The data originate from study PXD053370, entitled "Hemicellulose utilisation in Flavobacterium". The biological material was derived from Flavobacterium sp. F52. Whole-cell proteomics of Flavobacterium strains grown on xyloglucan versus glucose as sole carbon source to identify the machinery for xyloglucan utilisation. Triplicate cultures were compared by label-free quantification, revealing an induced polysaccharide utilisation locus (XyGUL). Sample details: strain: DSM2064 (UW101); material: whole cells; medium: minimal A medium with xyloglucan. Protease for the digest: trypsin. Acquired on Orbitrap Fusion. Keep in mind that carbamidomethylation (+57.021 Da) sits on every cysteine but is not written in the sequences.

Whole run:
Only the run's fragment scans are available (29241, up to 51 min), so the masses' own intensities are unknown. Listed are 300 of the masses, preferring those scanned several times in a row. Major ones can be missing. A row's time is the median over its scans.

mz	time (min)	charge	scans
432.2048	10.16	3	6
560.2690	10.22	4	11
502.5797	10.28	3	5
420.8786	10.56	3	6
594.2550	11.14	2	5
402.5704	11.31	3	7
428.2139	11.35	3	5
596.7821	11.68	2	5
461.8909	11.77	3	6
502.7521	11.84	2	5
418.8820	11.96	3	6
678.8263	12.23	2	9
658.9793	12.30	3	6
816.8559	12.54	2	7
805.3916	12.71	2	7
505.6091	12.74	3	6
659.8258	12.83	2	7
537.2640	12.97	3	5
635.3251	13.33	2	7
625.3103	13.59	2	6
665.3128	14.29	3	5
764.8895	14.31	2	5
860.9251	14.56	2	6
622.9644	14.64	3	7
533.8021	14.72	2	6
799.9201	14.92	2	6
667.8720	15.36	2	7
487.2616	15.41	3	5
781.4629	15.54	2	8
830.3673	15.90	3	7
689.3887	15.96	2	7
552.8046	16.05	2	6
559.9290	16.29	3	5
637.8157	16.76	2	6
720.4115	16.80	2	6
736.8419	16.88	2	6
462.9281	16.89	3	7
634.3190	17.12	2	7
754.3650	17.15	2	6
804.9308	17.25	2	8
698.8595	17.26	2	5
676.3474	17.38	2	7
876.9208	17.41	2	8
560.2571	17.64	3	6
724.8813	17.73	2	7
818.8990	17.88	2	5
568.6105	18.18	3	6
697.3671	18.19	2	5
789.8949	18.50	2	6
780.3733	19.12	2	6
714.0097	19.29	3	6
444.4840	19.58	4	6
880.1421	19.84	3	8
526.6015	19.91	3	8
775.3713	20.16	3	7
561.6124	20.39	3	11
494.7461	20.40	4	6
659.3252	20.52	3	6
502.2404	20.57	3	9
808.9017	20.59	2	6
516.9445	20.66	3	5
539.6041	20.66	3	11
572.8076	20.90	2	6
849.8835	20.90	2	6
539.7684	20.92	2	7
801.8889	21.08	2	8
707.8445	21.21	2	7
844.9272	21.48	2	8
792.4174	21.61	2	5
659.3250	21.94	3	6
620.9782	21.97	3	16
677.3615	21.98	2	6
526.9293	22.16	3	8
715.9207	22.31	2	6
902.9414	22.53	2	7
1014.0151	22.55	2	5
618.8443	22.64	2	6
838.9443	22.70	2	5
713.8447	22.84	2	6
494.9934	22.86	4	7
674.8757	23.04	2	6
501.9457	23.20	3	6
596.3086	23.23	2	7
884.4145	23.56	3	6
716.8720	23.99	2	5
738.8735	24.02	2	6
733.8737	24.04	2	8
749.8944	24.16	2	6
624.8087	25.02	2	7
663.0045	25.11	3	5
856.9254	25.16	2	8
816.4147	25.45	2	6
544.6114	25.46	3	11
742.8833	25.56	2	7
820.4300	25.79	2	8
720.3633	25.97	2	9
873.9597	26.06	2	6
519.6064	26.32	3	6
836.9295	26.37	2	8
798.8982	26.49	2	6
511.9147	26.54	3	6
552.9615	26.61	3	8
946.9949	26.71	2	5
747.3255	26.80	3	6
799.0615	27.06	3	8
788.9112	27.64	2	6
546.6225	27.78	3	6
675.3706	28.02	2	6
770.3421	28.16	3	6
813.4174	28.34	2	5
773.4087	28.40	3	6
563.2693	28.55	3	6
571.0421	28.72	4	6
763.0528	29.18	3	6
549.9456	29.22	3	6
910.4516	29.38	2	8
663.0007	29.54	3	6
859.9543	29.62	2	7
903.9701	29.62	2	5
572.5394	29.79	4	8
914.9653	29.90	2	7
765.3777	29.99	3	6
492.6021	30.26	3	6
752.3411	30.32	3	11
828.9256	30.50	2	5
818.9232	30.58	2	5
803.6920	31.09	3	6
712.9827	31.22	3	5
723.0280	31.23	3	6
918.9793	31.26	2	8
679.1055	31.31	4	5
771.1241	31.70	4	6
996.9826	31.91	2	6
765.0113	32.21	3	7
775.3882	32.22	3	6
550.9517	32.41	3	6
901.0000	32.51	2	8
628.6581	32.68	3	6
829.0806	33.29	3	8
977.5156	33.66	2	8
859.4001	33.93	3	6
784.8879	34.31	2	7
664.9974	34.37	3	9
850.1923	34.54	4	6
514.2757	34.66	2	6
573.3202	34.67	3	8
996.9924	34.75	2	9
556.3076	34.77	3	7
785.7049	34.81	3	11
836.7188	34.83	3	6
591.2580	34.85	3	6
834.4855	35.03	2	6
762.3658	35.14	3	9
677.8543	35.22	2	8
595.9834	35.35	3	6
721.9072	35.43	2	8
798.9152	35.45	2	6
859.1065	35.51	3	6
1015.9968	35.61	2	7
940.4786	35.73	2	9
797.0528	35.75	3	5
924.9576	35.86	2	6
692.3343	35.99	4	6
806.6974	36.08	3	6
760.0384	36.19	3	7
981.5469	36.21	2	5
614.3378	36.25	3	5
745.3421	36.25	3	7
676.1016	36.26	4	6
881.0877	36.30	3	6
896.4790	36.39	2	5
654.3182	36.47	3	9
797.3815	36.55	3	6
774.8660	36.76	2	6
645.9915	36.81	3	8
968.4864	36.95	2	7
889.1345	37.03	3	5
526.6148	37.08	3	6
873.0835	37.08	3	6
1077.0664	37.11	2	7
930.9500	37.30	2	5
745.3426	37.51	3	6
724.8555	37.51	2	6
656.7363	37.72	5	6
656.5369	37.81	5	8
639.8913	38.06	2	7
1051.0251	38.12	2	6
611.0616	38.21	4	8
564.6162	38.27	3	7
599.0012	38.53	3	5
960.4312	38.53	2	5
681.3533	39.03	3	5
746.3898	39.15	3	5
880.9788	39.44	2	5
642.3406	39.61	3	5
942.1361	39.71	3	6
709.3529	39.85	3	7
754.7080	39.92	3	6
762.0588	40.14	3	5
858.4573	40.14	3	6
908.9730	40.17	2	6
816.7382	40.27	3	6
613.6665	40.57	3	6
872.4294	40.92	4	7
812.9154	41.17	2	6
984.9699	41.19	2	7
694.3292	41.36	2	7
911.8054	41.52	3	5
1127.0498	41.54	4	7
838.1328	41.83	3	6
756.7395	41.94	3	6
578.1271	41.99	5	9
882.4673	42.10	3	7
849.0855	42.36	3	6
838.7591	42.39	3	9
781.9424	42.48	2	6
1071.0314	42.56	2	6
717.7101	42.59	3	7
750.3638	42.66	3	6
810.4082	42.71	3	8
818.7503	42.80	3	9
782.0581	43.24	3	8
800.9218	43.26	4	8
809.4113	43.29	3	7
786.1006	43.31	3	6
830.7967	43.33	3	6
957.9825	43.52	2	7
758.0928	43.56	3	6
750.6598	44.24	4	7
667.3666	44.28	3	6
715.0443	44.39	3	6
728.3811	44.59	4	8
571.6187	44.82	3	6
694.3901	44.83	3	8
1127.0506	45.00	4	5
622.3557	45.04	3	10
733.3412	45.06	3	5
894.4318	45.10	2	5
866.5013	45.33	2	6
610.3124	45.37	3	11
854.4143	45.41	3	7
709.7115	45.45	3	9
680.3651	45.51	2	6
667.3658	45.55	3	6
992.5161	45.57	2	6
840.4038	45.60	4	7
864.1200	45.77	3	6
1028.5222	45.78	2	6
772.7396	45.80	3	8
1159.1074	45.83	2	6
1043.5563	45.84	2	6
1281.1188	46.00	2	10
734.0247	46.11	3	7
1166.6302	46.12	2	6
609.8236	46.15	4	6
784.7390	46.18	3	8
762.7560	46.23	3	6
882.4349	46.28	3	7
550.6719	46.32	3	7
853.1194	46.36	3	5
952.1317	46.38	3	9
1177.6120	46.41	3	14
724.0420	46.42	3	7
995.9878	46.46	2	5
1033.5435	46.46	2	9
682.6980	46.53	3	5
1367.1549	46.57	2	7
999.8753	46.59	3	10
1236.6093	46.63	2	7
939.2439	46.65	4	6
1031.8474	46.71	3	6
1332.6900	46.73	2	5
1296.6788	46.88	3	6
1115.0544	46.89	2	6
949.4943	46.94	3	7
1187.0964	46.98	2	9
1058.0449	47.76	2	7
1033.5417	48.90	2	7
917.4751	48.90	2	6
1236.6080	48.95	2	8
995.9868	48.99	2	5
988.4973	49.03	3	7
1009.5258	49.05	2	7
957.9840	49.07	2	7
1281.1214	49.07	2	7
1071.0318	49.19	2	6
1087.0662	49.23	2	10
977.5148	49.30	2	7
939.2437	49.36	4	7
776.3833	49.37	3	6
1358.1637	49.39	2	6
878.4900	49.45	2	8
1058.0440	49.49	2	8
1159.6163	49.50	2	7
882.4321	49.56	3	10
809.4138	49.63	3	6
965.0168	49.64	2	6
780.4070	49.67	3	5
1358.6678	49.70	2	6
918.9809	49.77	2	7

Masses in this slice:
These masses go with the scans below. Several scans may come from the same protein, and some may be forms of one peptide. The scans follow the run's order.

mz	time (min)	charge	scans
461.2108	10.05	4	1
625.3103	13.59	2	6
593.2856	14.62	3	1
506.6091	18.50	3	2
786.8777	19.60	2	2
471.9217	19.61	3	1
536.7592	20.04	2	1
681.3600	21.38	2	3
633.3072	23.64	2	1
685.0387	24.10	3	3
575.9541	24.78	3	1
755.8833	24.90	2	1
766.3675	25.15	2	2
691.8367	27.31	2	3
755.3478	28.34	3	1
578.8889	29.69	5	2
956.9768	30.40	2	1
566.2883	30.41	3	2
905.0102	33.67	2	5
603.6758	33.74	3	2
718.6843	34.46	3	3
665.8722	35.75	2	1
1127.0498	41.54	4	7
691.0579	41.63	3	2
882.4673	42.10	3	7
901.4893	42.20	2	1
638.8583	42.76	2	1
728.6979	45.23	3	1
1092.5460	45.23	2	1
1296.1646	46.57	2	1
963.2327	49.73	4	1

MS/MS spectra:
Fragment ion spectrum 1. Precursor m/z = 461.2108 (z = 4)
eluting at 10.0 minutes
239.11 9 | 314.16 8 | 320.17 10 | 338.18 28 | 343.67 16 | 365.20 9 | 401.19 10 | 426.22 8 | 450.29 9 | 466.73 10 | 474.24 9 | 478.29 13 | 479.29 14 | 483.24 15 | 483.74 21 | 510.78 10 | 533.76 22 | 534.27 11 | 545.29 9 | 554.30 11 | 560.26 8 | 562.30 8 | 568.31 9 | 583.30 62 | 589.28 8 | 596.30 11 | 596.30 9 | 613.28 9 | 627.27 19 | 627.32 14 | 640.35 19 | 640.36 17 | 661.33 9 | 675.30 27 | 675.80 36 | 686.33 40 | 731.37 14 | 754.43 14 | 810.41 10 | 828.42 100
Hits:
  YSNKPADENHPYGHGR: 0.90
Source protein: Cation diffusion facilitator family transporter (SAMN02927916_3816, A0ABY0M0L2, Flavobacterium anhuiense)
Peak labels: 343.67 y6^2, 426.22 y4, 560.26 y15^3, 589.28 y5, 627.27 b11^2, 661.33 b6, 675.30 y12^2, 675.80 y12^2 isotope, 686.33 y6
Another precursor seems to contribute: RHAILYHQSQK, charge 3, m/z 460.92; its peaks: 365.20 b3, 478.29 b4, 627.32 y5, 754.43 b6

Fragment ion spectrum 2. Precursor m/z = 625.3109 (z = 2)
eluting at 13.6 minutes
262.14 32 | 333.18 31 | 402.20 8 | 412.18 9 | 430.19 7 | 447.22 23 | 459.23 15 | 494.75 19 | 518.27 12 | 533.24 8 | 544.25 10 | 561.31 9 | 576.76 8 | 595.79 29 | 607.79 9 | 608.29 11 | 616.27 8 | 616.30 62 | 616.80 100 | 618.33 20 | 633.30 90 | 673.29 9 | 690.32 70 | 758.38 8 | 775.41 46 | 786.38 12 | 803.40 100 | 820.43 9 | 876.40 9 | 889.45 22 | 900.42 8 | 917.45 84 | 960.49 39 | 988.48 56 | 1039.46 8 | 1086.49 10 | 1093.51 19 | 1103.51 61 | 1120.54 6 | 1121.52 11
Hits:
  RPYTDGLNADK: 0.99
Source protein: Dihydrolipoyl dehydrogenase (SAMN02927916_1780, A0ABY0LPA3, Flavobacterium anhuiense)
Peak labels: 262.14 y2, 333.18 y3, 402.20 b7^2, 430.19 y4-NH3, 447.22 y4, 459.23 b8^2, 494.75 b9^2, 518.27 b4, 616.27 b5-NH3, 616.30 p-H2O^2, 616.80 p-NH3^2, 633.30 b5, 673.29 b6-NH3, 690.32 b6, 775.41 a7, 786.38 b7-NH3, 803.40 b7, 889.45 a8, 900.42 b8-NH3, 917.45 b8, 960.49 a9, 988.48 b9, 1086.49 b10-NH3, 1093.51 y10, 1103.51 b10

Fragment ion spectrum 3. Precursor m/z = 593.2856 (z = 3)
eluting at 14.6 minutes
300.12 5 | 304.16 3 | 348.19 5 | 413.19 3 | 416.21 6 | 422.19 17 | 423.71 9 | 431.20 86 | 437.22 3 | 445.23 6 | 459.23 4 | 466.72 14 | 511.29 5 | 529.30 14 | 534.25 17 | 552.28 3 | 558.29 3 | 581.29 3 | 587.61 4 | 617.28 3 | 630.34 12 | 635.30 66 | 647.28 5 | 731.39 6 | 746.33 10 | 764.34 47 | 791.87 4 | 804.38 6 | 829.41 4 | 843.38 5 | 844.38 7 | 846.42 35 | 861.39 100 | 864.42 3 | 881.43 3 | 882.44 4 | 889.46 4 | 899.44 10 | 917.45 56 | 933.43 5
Hits:
  AKTDITTDAPETTEER: 0.99
Peak labels: 304.16 y2, 416.21 b4, 422.19 y7-H2O^2, 423.71 b8^2, 431.20 y7^2, 459.23 b9^2, 466.72 y8^2, 511.29 b5-H2O, 529.30 b5, 534.25 y4, 587.61 p-NH3^3, 617.28 y5-H2O, 630.34 b6, 635.30 y5, 731.39 b7, 746.33 y6-H2O, 764.34 y6, 843.38 y7-H2O, 846.42 b8, 861.39 y7, 889.46 a9, 899.44 b9-H2O, 917.45 b9

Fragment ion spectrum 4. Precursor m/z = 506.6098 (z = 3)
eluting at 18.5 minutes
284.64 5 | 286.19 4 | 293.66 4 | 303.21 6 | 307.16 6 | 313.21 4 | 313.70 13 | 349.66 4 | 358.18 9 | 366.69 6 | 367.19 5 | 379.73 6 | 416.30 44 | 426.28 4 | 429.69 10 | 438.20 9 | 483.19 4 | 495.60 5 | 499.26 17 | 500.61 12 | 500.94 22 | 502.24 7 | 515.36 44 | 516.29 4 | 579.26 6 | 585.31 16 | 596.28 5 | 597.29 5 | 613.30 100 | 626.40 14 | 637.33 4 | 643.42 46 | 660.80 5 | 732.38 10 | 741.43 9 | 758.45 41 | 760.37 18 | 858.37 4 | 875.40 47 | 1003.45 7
Hits:
  LRDNNFDQVIKR: 0.99
Source protein: Endolytic murein transglycosylase (mltG, A0A444W3U5, Flavobacterium anhuiense)
Peak labels: 286.19 y2-NH3, 303.21 y2, 307.16 b5^2, 313.70 y5-NH3^2, 379.73 y6^2, 416.30 y3, 429.69 b7-NH3^2, 438.20 b7^2, 499.26 b4, 500.61 p-H2O^3, 500.94 p-NH3^3, 515.36 y4, 585.31 a5, 596.28 b5-NH3, 613.30 b5, 626.40 y5-NH3, 643.42 y5, 732.38 a6, 741.43 y6-NH3, 758.45 y6, 760.37 b6, 858.37 b7-NH3, 875.40 b7, 1003.45 b8

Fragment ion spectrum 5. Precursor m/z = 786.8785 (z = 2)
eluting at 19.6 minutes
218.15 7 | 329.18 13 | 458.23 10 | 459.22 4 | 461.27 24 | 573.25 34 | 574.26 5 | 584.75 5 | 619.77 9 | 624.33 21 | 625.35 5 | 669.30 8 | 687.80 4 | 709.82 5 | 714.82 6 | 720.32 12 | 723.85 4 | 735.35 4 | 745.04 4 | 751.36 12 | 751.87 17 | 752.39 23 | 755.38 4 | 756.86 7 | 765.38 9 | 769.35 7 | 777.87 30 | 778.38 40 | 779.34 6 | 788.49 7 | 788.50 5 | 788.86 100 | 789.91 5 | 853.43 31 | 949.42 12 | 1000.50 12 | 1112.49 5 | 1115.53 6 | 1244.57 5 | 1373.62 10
Hits:
  AKEEDFTQYGSVAK: 0.99
Peak labels: 218.15 y2, 329.18 b3, 458.23 b4, 461.27 y5, 573.25 b5, 619.77 b11-H2O^2, 624.33 y6, 669.30 b12-H2O^2, 720.32 b6, 735.35 y7-NH3, 751.36 y13^2, 751.87 y13^2 isotope, 752.39 y7, 777.87 p-H2O^2, 778.38 p-NH3^2, 853.43 y8, 949.42 b8, 1000.50 y9, 1112.49 b9, 1115.53 y10, 1244.57 y11, 1373.62 y12

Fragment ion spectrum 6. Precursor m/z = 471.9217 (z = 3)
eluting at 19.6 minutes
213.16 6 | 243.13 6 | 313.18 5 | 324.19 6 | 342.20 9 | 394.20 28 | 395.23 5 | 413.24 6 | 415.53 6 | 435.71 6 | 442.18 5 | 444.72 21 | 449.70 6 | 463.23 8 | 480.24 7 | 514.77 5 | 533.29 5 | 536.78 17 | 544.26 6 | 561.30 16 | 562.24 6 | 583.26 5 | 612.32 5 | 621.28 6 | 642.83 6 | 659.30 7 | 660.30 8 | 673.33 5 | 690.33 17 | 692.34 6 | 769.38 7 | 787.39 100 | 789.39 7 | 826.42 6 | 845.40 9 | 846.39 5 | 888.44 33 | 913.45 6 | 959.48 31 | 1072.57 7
Hits:
  IEVLATPEEERK: 0.99
Peak labels: 213.16 int(VL), 243.13 b2, 324.19 b3-H2O, 342.20 b3, 394.20 y6^2, 413.24 int(EVLA), 435.71 y7-H2O^2, 444.72 y7^2, 480.24 y8^2, 536.78 y9^2, 544.26 y4-NH3, 561.30 y4, 690.33 y5, 769.38 y6-H2O, 787.39 y6, 888.44 y7, 959.48 y8, 1072.57 y9

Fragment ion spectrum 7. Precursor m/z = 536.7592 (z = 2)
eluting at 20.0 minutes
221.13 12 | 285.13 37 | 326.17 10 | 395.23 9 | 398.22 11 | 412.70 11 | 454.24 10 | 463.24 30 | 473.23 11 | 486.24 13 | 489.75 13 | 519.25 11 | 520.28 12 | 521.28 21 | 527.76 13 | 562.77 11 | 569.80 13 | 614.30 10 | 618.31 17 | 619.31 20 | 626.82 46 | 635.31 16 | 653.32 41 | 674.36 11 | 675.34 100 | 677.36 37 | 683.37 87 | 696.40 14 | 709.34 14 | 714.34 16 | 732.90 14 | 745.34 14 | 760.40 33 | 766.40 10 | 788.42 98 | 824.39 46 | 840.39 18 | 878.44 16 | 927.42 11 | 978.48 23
Hits:
  TFM[+15.9949]M[+15.9949]GLNVK: 0.90
Peak labels: 221.13 a2, 412.70 y7^2, 454.24 y8-CH4SO^2, 486.24 y8^2, 527.76 p-H2O^2, 677.36 y6, 760.40 y7-CH4SO, 824.39 y7

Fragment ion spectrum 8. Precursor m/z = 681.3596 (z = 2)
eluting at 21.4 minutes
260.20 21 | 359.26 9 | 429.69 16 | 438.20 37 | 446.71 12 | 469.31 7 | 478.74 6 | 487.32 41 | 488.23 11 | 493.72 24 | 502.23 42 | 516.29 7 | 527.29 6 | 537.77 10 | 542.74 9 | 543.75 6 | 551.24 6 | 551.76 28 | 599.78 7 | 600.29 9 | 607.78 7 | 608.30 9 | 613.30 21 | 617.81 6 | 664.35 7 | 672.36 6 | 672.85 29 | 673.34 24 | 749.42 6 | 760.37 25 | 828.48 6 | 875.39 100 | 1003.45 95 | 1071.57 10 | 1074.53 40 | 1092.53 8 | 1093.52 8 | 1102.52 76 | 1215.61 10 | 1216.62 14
Compared with scan 4, this peptide measures about 156.10 Da lighter. Recurring here: scan 4's b5, b6, b7, b7^2 and b8. Moved by the same mass: that scan's y3 to 260.20 (y2 here), y4 to 359.26 (y3 here), y5 to 487.32 (y4 here).
Hits:
  LRDNNFDQVIK: 0.99
Source protein: Endolytic murein transglycosylase (mltG, A0A444W3U5, Flavobacterium anhuiense)
Peak labels: 260.20 y2, 359.26 y3, 429.69 b7-NH3^2, 438.20 b7^2, 469.31 y4-H2O, 487.32 y4, 493.72 b8-NH3^2, 502.23 b8^2, 537.77 y9-H2O^2, 551.76 b9^2, 608.30 b10^2, 613.30 b5, 672.36 p-H2O^2, 672.85 p-NH3^2, 749.42 y6, 760.37 b6, 875.39 b7, 1003.45 b8, 1074.53 y9-H2O, 1092.53 y9, 1102.52 b9, 1215.61 b10, 1216.62 b10 isotope

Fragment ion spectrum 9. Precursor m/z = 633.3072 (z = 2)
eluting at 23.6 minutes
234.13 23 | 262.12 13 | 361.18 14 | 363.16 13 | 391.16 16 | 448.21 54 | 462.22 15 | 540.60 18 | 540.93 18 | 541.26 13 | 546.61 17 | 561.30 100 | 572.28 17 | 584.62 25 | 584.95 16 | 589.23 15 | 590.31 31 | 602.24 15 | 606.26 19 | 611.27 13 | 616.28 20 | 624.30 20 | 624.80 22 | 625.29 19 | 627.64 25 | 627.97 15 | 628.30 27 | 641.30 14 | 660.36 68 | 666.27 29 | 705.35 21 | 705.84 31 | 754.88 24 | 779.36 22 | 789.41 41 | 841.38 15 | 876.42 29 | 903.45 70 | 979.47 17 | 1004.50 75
Hits:
  NFTNEVISGER: 0.99
Peak labels: 234.13 a2, 262.12 b2, 361.18 y3, 363.16 b3, 448.21 y4, 561.30 y5, 589.23 b5-NH3, 624.30 p-H2O^2, 624.80 p-NH3^2, 660.36 y6, 789.41 y7, 903.45 y8, 1004.50 y9

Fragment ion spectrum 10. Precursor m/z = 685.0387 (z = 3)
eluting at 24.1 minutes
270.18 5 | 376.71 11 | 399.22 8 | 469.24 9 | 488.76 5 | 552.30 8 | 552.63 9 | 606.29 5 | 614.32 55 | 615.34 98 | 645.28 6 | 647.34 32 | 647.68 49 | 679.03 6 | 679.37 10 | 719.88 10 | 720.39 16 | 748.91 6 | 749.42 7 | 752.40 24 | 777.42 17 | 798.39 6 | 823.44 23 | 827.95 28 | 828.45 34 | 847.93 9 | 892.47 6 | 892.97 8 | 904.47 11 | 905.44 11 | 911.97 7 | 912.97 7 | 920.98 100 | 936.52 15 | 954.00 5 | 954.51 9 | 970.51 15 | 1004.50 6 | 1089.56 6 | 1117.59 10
Hits:
  IVGETGGKDFIIAHPSANVK: 0.99
Source protein: L-glutamate gamma-semialdehyde dehydrogenase (rocA, A0AAC9CY02, Flavobacterium anhuiense)
Peak labels: 270.18 b3, 376.71 y7^2, 399.22 b4, 469.24 int(PSANV), 614.32 y18^3, 615.34 y6, 647.34 y12-H2O^2, 679.03 p-H2O^3, 679.37 p-NH3^3, 719.88 b14^2, 720.39 b14^2 isotope, 748.91 y14^2, 749.42 y14^2 isotope, 752.40 y7, 777.42 y15^2, 823.44 y8, 827.95 y16^2, 828.45 y16^2 isotope, 892.47 y17^2, 892.97 y17^2 isotope, 904.47 b18^2, 911.97 y18-H2O^2, 920.98 y18^2, 936.52 y9, 954.00 b19^2, 954.51 b19^2 isotope, 970.51 y19^2, 1004.50 b10, 1117.59 b11

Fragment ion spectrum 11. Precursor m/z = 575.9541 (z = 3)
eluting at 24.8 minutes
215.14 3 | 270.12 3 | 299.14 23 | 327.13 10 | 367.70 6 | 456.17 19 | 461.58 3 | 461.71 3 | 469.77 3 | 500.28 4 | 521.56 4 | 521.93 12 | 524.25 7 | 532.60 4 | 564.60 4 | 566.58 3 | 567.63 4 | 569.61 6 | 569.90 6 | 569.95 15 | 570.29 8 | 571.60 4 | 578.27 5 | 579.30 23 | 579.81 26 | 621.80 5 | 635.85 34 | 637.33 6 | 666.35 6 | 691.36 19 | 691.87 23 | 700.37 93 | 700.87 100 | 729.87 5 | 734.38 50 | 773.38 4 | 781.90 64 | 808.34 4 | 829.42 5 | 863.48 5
Hits:
  YYELGTHKPLFSDR: 0.99
Peak labels: 299.14 a2, 327.13 b2, 367.70 y6^2, 456.17 b3, 500.28 y8^2, 524.25 y4, 569.95 p-H2O^3, 579.30 y10^2, 579.81 y10^2 isotope, 635.85 y11^2, 637.33 y5, 691.36 y12-H2O^2, 691.87 y12-H2O^2 isotope, 700.37 y12^2, 700.87 y12^2 isotope, 734.38 y6, 773.38 y13-NH3^2, 781.90 y13^2

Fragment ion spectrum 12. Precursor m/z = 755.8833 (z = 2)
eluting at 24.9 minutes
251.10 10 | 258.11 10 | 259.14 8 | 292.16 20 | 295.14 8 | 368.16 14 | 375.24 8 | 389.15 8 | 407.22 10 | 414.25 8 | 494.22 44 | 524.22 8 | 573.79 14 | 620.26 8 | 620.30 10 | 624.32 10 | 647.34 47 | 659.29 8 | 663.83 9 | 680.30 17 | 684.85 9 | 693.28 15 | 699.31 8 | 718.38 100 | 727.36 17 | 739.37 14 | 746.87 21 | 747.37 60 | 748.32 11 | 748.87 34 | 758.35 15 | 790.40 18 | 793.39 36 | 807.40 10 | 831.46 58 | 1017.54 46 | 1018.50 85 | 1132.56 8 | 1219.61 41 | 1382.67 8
Hits:
  KYSDWIASQGVTR: 0.99
Source protein: Endolytic murein transglycosylase (mltG, A0A444W3U5, Flavobacterium anhuiense)
Peak labels: 251.10 int(YS), 259.14 y2-NH3, 292.16 b2, 375.24 y3, 414.25 y4-H2O, 494.22 b4, 647.34 y6, 680.30 b5, 718.38 y7, 746.87 p-H2O^2, 747.37 p-NH3^2, 793.39 b6, 831.46 y8, 1017.54 y9, 1132.56 y10, 1219.61 y11, 1382.67 y12

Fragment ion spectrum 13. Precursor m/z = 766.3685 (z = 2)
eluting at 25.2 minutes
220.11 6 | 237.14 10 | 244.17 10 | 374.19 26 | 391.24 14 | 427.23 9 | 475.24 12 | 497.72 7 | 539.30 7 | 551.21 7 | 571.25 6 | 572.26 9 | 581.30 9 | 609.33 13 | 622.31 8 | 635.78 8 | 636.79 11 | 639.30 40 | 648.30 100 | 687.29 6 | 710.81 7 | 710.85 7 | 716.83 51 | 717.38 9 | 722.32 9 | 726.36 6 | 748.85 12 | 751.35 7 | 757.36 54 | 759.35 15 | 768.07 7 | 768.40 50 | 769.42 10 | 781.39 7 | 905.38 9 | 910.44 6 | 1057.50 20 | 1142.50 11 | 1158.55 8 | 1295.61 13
Hits:
  VHHTFEGDAFFPK: 0.99
Peak labels: 237.14 b2, 244.17 y2, 374.19 b3, 391.24 y3, 475.24 b4, 497.72 b9^2, 571.25 b10^2, 609.33 y5, 622.31 b5, 635.78 b11-H2O^2, 639.30 y11-H2O^2, 648.30 y11^2, 716.83 y12^2, 751.35 b6, 757.36 p-H2O^2, 781.39 y7, 905.38 b8-H2O, 910.44 y8, 1057.50 y9, 1158.55 y10, 1295.61 y11

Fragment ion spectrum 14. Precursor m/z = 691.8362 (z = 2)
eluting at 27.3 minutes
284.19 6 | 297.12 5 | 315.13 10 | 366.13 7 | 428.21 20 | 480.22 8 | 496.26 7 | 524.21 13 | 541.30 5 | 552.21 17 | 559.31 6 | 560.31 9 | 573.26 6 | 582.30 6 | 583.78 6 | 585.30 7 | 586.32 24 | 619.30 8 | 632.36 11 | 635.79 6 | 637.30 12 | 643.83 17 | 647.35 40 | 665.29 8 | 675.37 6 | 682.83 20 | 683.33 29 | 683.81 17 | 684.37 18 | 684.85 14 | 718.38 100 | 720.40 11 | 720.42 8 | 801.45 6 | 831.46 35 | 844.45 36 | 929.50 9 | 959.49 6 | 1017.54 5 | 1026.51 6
Compared with scan 12, the neutral mass is about 128.09 Da lighter. Recurring here: scan 12's y6, y7, y8 and y9. Moved by the same mass: scan 12's b4 to 366.13 (b3 here), b5 to 552.21 (b4 here), b6 to 665.29 (b5 here).
Hits:
  YSDWIASQGVTR: 0.90
Source protein: Endolytic murein transglycosylase (mltG, A0A444W3U5, Flavobacterium anhuiense)
Peak labels: 366.13 b3, 524.21 a4, 552.21 b4, 560.31 y5, 637.30 a5, 647.35 y6, 665.29 b5, 682.83 p-H2O^2, 683.33 p-NH3^2, 718.38 y7, 831.46 y8, 1017.54 y9

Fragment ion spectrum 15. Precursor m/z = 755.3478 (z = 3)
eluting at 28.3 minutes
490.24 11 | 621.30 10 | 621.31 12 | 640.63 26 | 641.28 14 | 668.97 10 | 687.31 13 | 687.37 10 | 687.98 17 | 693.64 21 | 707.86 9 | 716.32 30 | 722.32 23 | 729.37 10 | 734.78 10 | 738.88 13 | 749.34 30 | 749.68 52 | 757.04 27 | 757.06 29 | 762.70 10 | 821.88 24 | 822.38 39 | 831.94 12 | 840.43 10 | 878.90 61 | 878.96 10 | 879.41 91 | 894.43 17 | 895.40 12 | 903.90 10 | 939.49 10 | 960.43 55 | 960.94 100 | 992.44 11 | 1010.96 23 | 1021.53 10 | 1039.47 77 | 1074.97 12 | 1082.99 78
Hits:
  VSGTYNNDEYVKFNEELN[+0.9840]K: 0.30
  VSGTYNN[+0.9840]DEYVKFNEELNK: 0.30
  VSGTYNNDEYVKFN[+0.9840]EELNK: 0.25
Localization is not certain.
Peak labels (best match): 722.32 y18^3, 749.34 p-H2O^3, 749.68 p-NH3^3, 821.88 y13^2, 822.38 y13^2 isotope, 878.90 y14^2, 879.41 y14^2 isotope, 894.43 y7, 960.43 y15^2, 960.94 y15^2 isotope, 1010.96 y16^2, 1039.47 y17^2, 1082.99 y18^2

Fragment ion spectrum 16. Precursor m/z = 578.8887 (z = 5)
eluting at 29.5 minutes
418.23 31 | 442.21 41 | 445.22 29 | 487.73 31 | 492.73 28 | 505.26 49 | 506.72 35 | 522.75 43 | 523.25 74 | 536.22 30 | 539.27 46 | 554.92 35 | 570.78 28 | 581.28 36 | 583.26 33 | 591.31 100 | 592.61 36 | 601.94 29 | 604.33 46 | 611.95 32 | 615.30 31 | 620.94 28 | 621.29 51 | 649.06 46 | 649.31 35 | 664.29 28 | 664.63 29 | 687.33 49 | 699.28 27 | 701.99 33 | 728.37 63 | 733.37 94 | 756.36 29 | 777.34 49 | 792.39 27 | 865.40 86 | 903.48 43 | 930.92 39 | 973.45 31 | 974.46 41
Hits:
  ALLSSSHHYAEIAHFADHGIEVSGDVK: 0.60
Peak labels: 418.23 y4, 505.26 y5, 604.33 y6, 687.33 y13^2, 733.37 y7, 903.48 y9

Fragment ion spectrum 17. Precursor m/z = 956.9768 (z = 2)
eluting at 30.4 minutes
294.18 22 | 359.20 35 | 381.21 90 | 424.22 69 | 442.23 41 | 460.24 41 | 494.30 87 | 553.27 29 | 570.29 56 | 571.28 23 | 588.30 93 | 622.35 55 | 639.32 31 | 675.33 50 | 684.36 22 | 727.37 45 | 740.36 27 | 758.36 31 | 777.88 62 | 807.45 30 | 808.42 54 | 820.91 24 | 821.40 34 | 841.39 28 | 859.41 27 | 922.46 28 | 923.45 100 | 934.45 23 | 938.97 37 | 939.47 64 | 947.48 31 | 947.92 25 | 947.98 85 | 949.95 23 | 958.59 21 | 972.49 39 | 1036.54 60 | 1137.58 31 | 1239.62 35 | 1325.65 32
Hits:
  GTISTQSTTLDN[+0.9840]AQLSFK: 0.95
  GTISTQSTTLDNAQ[+0.9840]LSFK: 0.05
Localization is not certain.
Source protein: OsmC family protein (NU08_1801, A0A444VZG1, Flavobacterium anhuiense)
Peak labels (best match): 294.18 y2, 359.20 b4, 381.21 y3, 442.23 b5-H2O, 460.24 b5, 494.30 y4, 570.29 b6-H2O, 571.28 b6-NH3, 588.30 b6, 622.35 y5, 675.33 b7, 727.37 y13^2, 758.36 b8-H2O, 777.88 y14^2, 808.42 y7, 821.40 y15^2, 859.41 b9-H2O, 923.45 y8, 947.98 p-H2O^2, 972.49 b10-H2O, 1036.54 y9, 1137.58 y10, 1325.65 y12

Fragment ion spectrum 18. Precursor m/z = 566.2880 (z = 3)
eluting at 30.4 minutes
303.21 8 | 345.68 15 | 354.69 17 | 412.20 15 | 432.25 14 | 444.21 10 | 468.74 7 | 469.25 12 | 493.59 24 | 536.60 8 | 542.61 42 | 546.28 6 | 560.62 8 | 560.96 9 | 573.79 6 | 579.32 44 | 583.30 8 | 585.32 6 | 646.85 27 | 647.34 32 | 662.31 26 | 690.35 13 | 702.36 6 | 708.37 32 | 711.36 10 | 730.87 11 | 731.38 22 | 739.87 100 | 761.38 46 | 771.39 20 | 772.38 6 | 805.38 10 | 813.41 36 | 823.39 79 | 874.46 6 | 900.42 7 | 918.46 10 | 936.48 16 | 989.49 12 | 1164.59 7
Hits:
  AFGEKEVLDEFEKR: 0.99
Source protein: PhoH-like protein (ybeZ, A0A1G5IWZ5, Flavobacterium anhuiense)
Peak labels: 303.21 y2, 345.68 y5-H2O^2, 354.69 y5^2, 412.20 y6^2, 432.25 y3, 444.21 int(GEKE), 468.74 y7^2, 493.59 y12^3, 542.61 y13^3, 560.62 p-NH3^3, 560.96 p-NH3^3 isotope, 573.79 y9-H2O^2, 579.32 y4, 646.85 y10^2, 647.34 y10^2 isotope, 662.31 b6, 702.36 y11-H2O^2, 708.37 y5, 711.36 y11^2, 730.87 y12-H2O^2, 739.87 y12^2, 761.38 b7, 805.38 y6-H2O, 813.41 y13^2, 823.39 y6, 874.46 b8, 936.48 y7, 989.49 b9, 1164.59 y9

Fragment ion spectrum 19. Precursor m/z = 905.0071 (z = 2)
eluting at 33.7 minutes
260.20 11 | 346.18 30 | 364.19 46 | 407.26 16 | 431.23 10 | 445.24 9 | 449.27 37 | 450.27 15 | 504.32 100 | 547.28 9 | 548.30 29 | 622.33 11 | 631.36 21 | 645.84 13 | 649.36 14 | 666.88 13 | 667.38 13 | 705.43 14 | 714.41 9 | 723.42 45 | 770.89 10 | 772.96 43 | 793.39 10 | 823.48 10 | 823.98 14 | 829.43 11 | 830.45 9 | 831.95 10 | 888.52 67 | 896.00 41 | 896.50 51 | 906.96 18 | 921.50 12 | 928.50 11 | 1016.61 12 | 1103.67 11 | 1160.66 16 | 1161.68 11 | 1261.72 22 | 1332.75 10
Hits:
  YTVIATGSKPSSLPFIK: 0.99
Source protein: Dihydrolipoyl dehydrogenase (SAMN02927916_1780, A0ABY0LPA3, Flavobacterium anhuiense)
Peak labels: 260.20 y2, 346.18 b3-H2O, 364.19 b3, 407.26 y3, 445.24 int(SLPF), 504.32 y4, 548.30 b5, 631.36 y12^2, 649.36 b6, 666.88 y13^2, 667.38 y13^2 isotope, 714.41 y14-H2O^2, 723.42 y14^2, 772.96 y15^2, 793.39 b8, 823.48 y16^2, 823.98 y16^2 isotope, 831.95 b16^2, 888.52 y8, 896.00 p-H2O^2, 896.50 p-NH3^2, 921.50 b9, 1016.61 y9, 1103.67 y10, 1160.66 y11, 1261.72 y12, 1332.75 y13

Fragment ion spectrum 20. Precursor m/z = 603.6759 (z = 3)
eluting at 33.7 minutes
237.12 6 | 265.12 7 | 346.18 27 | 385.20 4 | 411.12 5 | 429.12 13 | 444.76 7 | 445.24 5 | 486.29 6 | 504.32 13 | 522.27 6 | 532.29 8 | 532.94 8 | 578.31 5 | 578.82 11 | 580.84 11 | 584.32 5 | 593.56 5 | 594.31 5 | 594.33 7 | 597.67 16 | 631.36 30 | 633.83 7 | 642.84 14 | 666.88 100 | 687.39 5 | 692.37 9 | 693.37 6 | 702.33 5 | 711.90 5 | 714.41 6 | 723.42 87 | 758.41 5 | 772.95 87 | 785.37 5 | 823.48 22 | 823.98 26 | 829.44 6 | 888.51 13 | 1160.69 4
The same neutral mass as scan 19, at another charge and at about the same time. Recurring here: that scan's y4, y8, y12^2, y13^2, y14^2, y15^2 and y16^2.
Hits:
  YTVIATGSKPSSLPFIK: 0.99
Source protein: Dihydrolipoyl dehydrogenase (SAMN02927916_1780, A0ABY0LPA3, Flavobacterium anhuiense)
Peak labels: 237.12 a2, 265.12 b2, 346.18 b3-H2O, 444.76 y8^2, 504.32 y4, 580.84 y11^2, 597.67 p-H2O^3, 631.36 y12^2, 666.88 y13^2, 693.37 b14-NH3^2, 714.41 y14-H2O^2, 723.42 y14^2, 772.95 y15^2, 823.48 y16^2, 823.98 y16^2 isotope, 888.51 y8

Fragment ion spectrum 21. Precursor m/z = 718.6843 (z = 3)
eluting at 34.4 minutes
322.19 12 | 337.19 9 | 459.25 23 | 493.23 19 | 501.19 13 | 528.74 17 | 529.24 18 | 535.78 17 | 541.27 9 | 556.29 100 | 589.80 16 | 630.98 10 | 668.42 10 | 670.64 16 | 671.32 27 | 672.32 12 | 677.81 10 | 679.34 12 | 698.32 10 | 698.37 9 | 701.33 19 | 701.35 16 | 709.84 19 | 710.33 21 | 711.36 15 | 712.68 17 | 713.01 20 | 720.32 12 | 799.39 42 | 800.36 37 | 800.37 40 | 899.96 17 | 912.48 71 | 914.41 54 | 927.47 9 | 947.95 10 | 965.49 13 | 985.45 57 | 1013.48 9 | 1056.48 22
Hits:
  KPVMVLDEWAADQDPHFR: 0.99
Peak labels: 322.19 y2, 459.25 y3, 493.23 y8^2, 528.74 y9^2, 529.24 y9^2 isotope, 541.27 b9-NH3^2, 556.29 y4, 668.42 b6, 671.32 y5, 712.68 p-H2O^3, 713.01 p-NH3^3, 799.39 y6, 800.36 y13^2, 912.48 b8, 914.41 y7, 985.45 y8, 1013.48 y17^2, 1056.48 y9

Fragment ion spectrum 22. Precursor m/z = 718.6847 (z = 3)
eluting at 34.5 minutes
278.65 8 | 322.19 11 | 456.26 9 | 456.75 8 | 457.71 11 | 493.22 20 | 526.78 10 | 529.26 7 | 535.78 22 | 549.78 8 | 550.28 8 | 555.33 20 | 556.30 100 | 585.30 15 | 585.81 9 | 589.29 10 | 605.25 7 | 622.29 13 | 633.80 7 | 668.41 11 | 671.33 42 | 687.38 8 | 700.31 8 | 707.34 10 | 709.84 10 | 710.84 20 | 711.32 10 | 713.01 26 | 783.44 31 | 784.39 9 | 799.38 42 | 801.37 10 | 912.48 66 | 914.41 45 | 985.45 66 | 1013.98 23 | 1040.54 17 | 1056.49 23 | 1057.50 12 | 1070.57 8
Same precursor as scan 21 and at about the same time. Recurring here: that scan's y2, y4, y5, y6, y7, y8, y8^2 and y9.
Hits:
  KPVMVLDEWAADQDPHFR: 0.99
Peak labels: 278.65 y4^2, 322.19 y2, 456.26 b4, 456.75 b8^2, 457.71 y7^2, 493.22 y8^2, 549.78 b9^2, 550.28 b9^2 isotope, 555.33 b5, 556.30 y4, 585.30 b10^2, 668.41 b6, 671.33 y5, 713.01 p-NH3^3, 783.44 b7, 799.38 y6, 912.48 b8, 914.41 y7, 985.45 y8, 1056.49 y9

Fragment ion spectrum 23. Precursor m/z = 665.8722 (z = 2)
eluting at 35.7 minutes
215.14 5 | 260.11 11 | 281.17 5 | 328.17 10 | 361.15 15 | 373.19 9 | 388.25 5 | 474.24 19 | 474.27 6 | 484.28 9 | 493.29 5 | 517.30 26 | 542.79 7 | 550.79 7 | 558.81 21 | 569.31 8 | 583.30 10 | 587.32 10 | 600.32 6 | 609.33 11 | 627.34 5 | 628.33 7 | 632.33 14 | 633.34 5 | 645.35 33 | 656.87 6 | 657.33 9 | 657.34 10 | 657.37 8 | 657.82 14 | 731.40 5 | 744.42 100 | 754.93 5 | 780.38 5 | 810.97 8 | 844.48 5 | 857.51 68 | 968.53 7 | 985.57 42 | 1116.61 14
Hits:
  LTMQIVQELQK: 0.99
Source protein: GTP cyclohydrolase 1 (folE, A0AAC9D0S5, Flavobacterium anhuiense)
Peak labels: 260.11 int(MQ), 328.17 b3-H2O, 361.15 int(TMQ), 373.19 int(MQI), 388.25 y3, 474.24 b4, 484.28 y8-H2O^2, 493.29 y8^2, 517.30 y4, 558.81 y9^2, 569.31 b5-H2O, 587.32 b5, 600.32 y10-H2O^2, 609.33 y10^2, 627.34 y5-H2O, 628.33 y5-NH3, 645.35 y5, 656.87 p-H2O^2, 657.37 p-H2O^2 isotope, 744.42 y6, 857.51 y7, 968.53 y8-NH3, 985.57 y8, 1116.61 y9

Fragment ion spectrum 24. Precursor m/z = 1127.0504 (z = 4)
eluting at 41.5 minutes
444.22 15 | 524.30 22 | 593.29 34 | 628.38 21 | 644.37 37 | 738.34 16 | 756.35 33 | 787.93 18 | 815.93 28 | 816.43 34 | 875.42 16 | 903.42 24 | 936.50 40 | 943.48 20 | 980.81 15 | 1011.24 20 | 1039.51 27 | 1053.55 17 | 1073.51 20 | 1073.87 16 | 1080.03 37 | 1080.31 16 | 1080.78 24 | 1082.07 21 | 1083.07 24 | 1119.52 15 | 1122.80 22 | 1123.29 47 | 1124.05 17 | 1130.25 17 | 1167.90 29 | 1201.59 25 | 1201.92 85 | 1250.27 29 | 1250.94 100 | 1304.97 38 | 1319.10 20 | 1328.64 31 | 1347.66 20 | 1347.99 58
Hits: not identified

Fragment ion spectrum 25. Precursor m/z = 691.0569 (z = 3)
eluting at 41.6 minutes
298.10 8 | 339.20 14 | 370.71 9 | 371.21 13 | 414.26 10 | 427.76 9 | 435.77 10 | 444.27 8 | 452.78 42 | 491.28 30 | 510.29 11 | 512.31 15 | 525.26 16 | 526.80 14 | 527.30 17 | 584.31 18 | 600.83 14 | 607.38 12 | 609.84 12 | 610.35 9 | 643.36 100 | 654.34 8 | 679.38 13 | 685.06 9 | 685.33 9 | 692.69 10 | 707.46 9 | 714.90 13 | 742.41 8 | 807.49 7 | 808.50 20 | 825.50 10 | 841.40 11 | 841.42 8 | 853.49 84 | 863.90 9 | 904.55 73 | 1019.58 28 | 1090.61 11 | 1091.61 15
Hits:
  LRLEMPLQADPTVIYALK: 0.99
Source protein: Endolytic murein transglycosylase (mltG, A0A444W3U5, Flavobacterium anhuiense)
Peak labels: 339.20 int(PLQ), 370.71 b6^2, 452.78 y8^2, 491.28 b8^2, 510.29 y9^2, 512.31 b4, 525.26 int(PLQAD), 526.80 b9^2, 527.30 b9^2 isotope, 584.31 b10^2, 600.83 y11-H2O^2, 607.38 y5, 609.84 y11^2, 643.36 b5, 685.06 p-H2O^3, 714.90 y13^2, 807.49 y7, 825.50 a7, 853.49 b7, 904.55 y8, 1019.58 y9, 1090.61 y10, 1091.61 y10 isotope

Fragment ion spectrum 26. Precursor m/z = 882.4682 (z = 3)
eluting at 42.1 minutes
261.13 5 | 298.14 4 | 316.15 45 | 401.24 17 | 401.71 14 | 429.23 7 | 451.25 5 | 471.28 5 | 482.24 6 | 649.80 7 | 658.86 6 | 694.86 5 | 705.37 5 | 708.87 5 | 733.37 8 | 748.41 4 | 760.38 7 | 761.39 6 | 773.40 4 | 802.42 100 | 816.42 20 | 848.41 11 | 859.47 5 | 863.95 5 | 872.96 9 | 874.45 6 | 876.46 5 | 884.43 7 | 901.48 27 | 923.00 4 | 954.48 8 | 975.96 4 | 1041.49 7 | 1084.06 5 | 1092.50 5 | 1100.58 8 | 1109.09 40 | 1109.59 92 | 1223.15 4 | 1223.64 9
Hits:
  SLDIPVLVLHGEDDQIVPYAQAPR: 0.90
Peak labels: 261.13 int(PY), 298.14 b3-H2O, 316.15 b3, 401.24 a4, 401.71 y7^2, 429.23 b4, 451.25 y8^2, 705.37 y6, 802.42 y7, 816.42 b15^2, 848.41 y15^2, 863.95 b16-H2O^2, 872.96 b16^2, 876.46 p-H2O^3, 901.48 y8, 954.48 y17^2, 1100.58 y20-NH3^2, 1109.09 y20^2, 1109.59 y20^2 isotope, 1223.15 y22^2

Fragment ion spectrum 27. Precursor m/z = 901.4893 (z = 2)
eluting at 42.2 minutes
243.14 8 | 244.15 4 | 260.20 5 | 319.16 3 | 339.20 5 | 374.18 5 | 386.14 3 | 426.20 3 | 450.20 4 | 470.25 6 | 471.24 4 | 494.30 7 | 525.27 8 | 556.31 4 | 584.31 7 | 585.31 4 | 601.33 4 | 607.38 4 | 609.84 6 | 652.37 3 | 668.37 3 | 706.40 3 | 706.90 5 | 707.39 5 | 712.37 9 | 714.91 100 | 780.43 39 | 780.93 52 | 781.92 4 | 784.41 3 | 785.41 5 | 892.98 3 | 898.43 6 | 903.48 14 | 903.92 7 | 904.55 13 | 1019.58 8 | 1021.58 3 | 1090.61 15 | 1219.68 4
Against scan 25, the neutral mass is about 269.18 Da lighter. Shared peaks include that scan's y5, y8, y9, y10, y11^2 and y13^2. Shifted by that mass: that scan's b4 to 243.14 (b2 here), b5 to 374.18 (b3 here), b7 to 584.31 (b5 here).
Hits:
  LEMPLQADPTVIYALK: 0.99
Source protein: Endolytic murein transglycosylase (mltG, A0A444W3U5, Flavobacterium anhuiense)
Peak labels: 243.14 b2, 260.20 y2, 339.20 int(PLQ), 374.18 b3, 470.25 int(MPLQ), 471.24 b4, 494.30 y4, 525.27 int(PLQAD), 584.31 b5, 601.33 y11-NH3^2, 607.38 y5, 609.84 y11^2, 706.40 y13-NH3^2, 706.90 y13-NH3^2 isotope, 712.37 b6, 714.91 y13^2, 780.43 y14^2, 780.93 y14^2 isotope, 892.98 p-NH3^2, 898.43 b8, 904.55 y8, 1019.58 y9, 1090.61 y10

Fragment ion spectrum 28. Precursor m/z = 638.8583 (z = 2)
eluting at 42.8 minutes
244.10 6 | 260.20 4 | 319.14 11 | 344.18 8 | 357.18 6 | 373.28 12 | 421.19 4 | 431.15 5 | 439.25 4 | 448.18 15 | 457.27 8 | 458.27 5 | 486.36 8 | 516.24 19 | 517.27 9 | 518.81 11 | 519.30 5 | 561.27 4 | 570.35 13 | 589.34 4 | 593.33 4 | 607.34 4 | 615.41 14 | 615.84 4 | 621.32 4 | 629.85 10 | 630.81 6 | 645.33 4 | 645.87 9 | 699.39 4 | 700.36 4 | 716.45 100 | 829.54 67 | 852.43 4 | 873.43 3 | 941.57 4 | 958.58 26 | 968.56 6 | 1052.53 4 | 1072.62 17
Hits:
  GFNEITELILK: 0.99
Source protein: Ankyrin repeat (SAMN02927916_0993, A0ABY0LC89, Flavobacterium anhuiense)
Peak labels: 319.14 b3, 344.18 int(EIT), 357.18 int(NEI), 373.28 y3, 431.15 b4-NH3, 448.18 b4, 486.36 y4, 561.27 b5, 615.41 y5, 629.85 p-H2O^2, 716.45 y6, 829.54 y7, 941.57 y8-NH3, 958.58 y8, 1072.62 y9

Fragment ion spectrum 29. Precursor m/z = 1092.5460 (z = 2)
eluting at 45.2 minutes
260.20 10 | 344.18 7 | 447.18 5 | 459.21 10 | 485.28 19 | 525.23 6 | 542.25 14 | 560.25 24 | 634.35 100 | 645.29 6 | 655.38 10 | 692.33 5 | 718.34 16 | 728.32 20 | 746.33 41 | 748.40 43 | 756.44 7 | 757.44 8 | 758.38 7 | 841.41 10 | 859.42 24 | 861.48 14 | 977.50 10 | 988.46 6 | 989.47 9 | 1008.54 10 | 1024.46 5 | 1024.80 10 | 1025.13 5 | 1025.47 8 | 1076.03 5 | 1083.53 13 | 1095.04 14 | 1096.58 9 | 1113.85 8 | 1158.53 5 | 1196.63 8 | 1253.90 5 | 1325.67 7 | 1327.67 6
Hits:
  TELDTWIETSFLNPYNIK: 0.99
Peak labels: 260.20 y2, 344.18 b3, 459.21 b4, 560.25 b5, 634.35 y5, 718.34 a6, 728.32 b6-H2O, 746.33 b6, 748.40 y6, 841.41 b7-H2O, 859.42 b7, 861.48 y7, 977.50 y16^2, 988.46 b8, 1008.54 y8, 1083.53 p-H2O^2, 1158.53 b10-H2O, 1196.63 y10, 1325.67 y11

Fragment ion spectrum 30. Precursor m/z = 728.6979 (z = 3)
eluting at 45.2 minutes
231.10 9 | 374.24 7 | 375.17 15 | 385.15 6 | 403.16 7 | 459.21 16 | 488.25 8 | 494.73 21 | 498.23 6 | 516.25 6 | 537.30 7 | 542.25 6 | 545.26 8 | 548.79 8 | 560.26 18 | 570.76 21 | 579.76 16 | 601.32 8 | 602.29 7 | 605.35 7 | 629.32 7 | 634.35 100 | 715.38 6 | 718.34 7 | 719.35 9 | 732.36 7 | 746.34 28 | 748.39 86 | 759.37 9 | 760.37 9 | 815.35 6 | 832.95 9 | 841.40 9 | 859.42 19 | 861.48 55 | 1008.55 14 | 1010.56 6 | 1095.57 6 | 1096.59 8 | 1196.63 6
Same neutral mass as scan 29, at another charge and at about the same time. The peaks in common include that scan's b5, b6, b7, y5, y6, y7, y8 and y10.
Hits:
  TELDTWIETSFLNPYNIK: 0.99
Peak labels: 231.10 b2, 374.24 y3, 375.17 int(NPY), 385.15 int(DTW-H2O), 403.16 int(DTW), 459.21 b4, 488.25 int(LNPY), 516.25 int(LDTW), 537.30 y4, 542.25 b5-H2O, 560.26 b5, 634.35 y5, 718.34 a6, 746.34 b6, 748.39 y6, 841.40 b7-H2O, 859.42 b7, 861.48 y7, 1008.55 y8, 1095.57 y9, 1096.59 y9 isotope, 1196.63 y10

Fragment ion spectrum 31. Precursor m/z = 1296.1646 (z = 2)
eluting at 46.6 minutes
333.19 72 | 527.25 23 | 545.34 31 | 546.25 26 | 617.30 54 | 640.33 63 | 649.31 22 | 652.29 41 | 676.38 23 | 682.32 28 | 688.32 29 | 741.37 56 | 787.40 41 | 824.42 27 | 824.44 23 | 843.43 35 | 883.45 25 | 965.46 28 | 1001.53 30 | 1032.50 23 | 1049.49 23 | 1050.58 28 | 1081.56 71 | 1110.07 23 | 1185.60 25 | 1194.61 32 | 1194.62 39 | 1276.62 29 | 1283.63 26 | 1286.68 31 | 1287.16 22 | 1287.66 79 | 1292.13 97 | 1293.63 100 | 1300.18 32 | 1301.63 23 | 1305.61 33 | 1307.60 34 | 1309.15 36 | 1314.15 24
Hits:
  SINDPITTNEVNVSGFLNMLVASR: 0.90
Peak labels: 333.19 y3, 527.25 b5, 545.34 y5, 640.33 b6, 676.38 y6, 741.37 b7, 824.42 b8-H2O, 1050.58 y9, 1081.56 y20^2, 1194.62 y11, 1287.16 p-H2O^2

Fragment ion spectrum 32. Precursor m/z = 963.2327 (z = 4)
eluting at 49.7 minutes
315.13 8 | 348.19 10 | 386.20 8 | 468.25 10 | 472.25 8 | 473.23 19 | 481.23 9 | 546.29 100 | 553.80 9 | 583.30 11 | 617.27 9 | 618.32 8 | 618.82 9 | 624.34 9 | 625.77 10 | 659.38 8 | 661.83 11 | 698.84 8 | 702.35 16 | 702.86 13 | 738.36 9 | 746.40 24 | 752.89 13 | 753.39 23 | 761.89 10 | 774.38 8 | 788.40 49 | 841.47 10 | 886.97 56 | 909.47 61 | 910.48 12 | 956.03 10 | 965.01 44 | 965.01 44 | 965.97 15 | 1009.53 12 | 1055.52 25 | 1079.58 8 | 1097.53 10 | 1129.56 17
Hits: no confident match

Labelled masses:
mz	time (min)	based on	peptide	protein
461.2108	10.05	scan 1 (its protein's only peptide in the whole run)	YSNKPADENHPYGHGR	Cation diffusion facilitator family transporter (A0ABY0M0L2) (rests on one peptide)
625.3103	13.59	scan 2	RPYTDGLNADK	Dihydrolipoyl dehydrogenase (A0ABY0LPA3)
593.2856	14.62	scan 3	AKTDITTDAPETTEER	-
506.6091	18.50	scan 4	LRDNNFDQVIKR	mltG
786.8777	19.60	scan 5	AKEEDFTQYGSVAK	-
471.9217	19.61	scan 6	IEVLATPEEERK	-
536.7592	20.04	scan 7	TFM[+15.9949]M[+15.9949]GLNVK	-
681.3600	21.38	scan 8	LRDNNFDQVIK	mltG
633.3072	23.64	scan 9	NFTNEVISGER	-
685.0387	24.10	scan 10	IVGETGGKDFIIAHPSANVK	rocA
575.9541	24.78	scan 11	YYELGTHKPLFSDR	-
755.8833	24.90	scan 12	KYSDWIASQGVTR	mltG
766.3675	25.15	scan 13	VHHTFEGDAFFPK	-
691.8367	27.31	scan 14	YSDWIASQGVTR	mltG
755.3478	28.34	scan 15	VSGTYNNDEYVKFNEELN[+0.9840]K (site uncertain)	-
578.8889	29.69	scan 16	ALLSSSHHYAEIAHFADHGIEVSGDVK (uncertain)	-
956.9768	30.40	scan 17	GTISTQSTTLDN[+0.9840]AQLSFK (site uncertain)	OsmC family protein (A0A444VZG1)
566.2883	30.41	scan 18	AFGEKEVLDEFEKR	ybeZ
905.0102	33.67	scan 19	YTVIATGSKPSSLPFIK	Dihydrolipoyl dehydrogenase (A0ABY0LPA3)
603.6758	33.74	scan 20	YTVIATGSKPSSLPFIK	Dihydrolipoyl dehydrogenase (A0ABY0LPA3)
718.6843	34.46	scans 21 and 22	KPVMVLDEWAADQDPHFR	-
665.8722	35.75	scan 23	LTMQIVQELQK	folE
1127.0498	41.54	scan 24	unknown	-
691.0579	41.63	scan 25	LRLEMPLQADPTVIYALK	mltG
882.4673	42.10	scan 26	SLDIPVLVLHGEDDQIVPYAQAPR	-
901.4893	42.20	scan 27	LEMPLQADPTVIYALK	mltG
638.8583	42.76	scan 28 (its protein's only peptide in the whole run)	GFNEITELILK	Ankyrin repeat (A0ABY0LC89) (rests on one peptide)
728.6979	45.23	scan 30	TELDTWIETSFLNPYNIK	-
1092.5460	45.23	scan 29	TELDTWIETSFLNPYNIK	-
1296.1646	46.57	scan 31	SINDPITTNEVNVSGFLNMLVASR	-
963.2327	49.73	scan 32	unknown	-

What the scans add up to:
- Scans 2, 19 and 20: 2 peptides of Dihydrolipoyl dehydrogenase (SAMN02927916_1780, A0ABY0LPA3, Flavobacterium anhuiense). These scans cover residues 139-155 and 274-284 of its 467 residues.
- Scans 4, 8, 12, 14, 25 and 27: 6 peptides of Endolytic murein transglycosylase (mltG, A0A444W3U5, Flavobacterium anhuiense). These scans cover residues 233-262 and 334-346 of its 346 residues.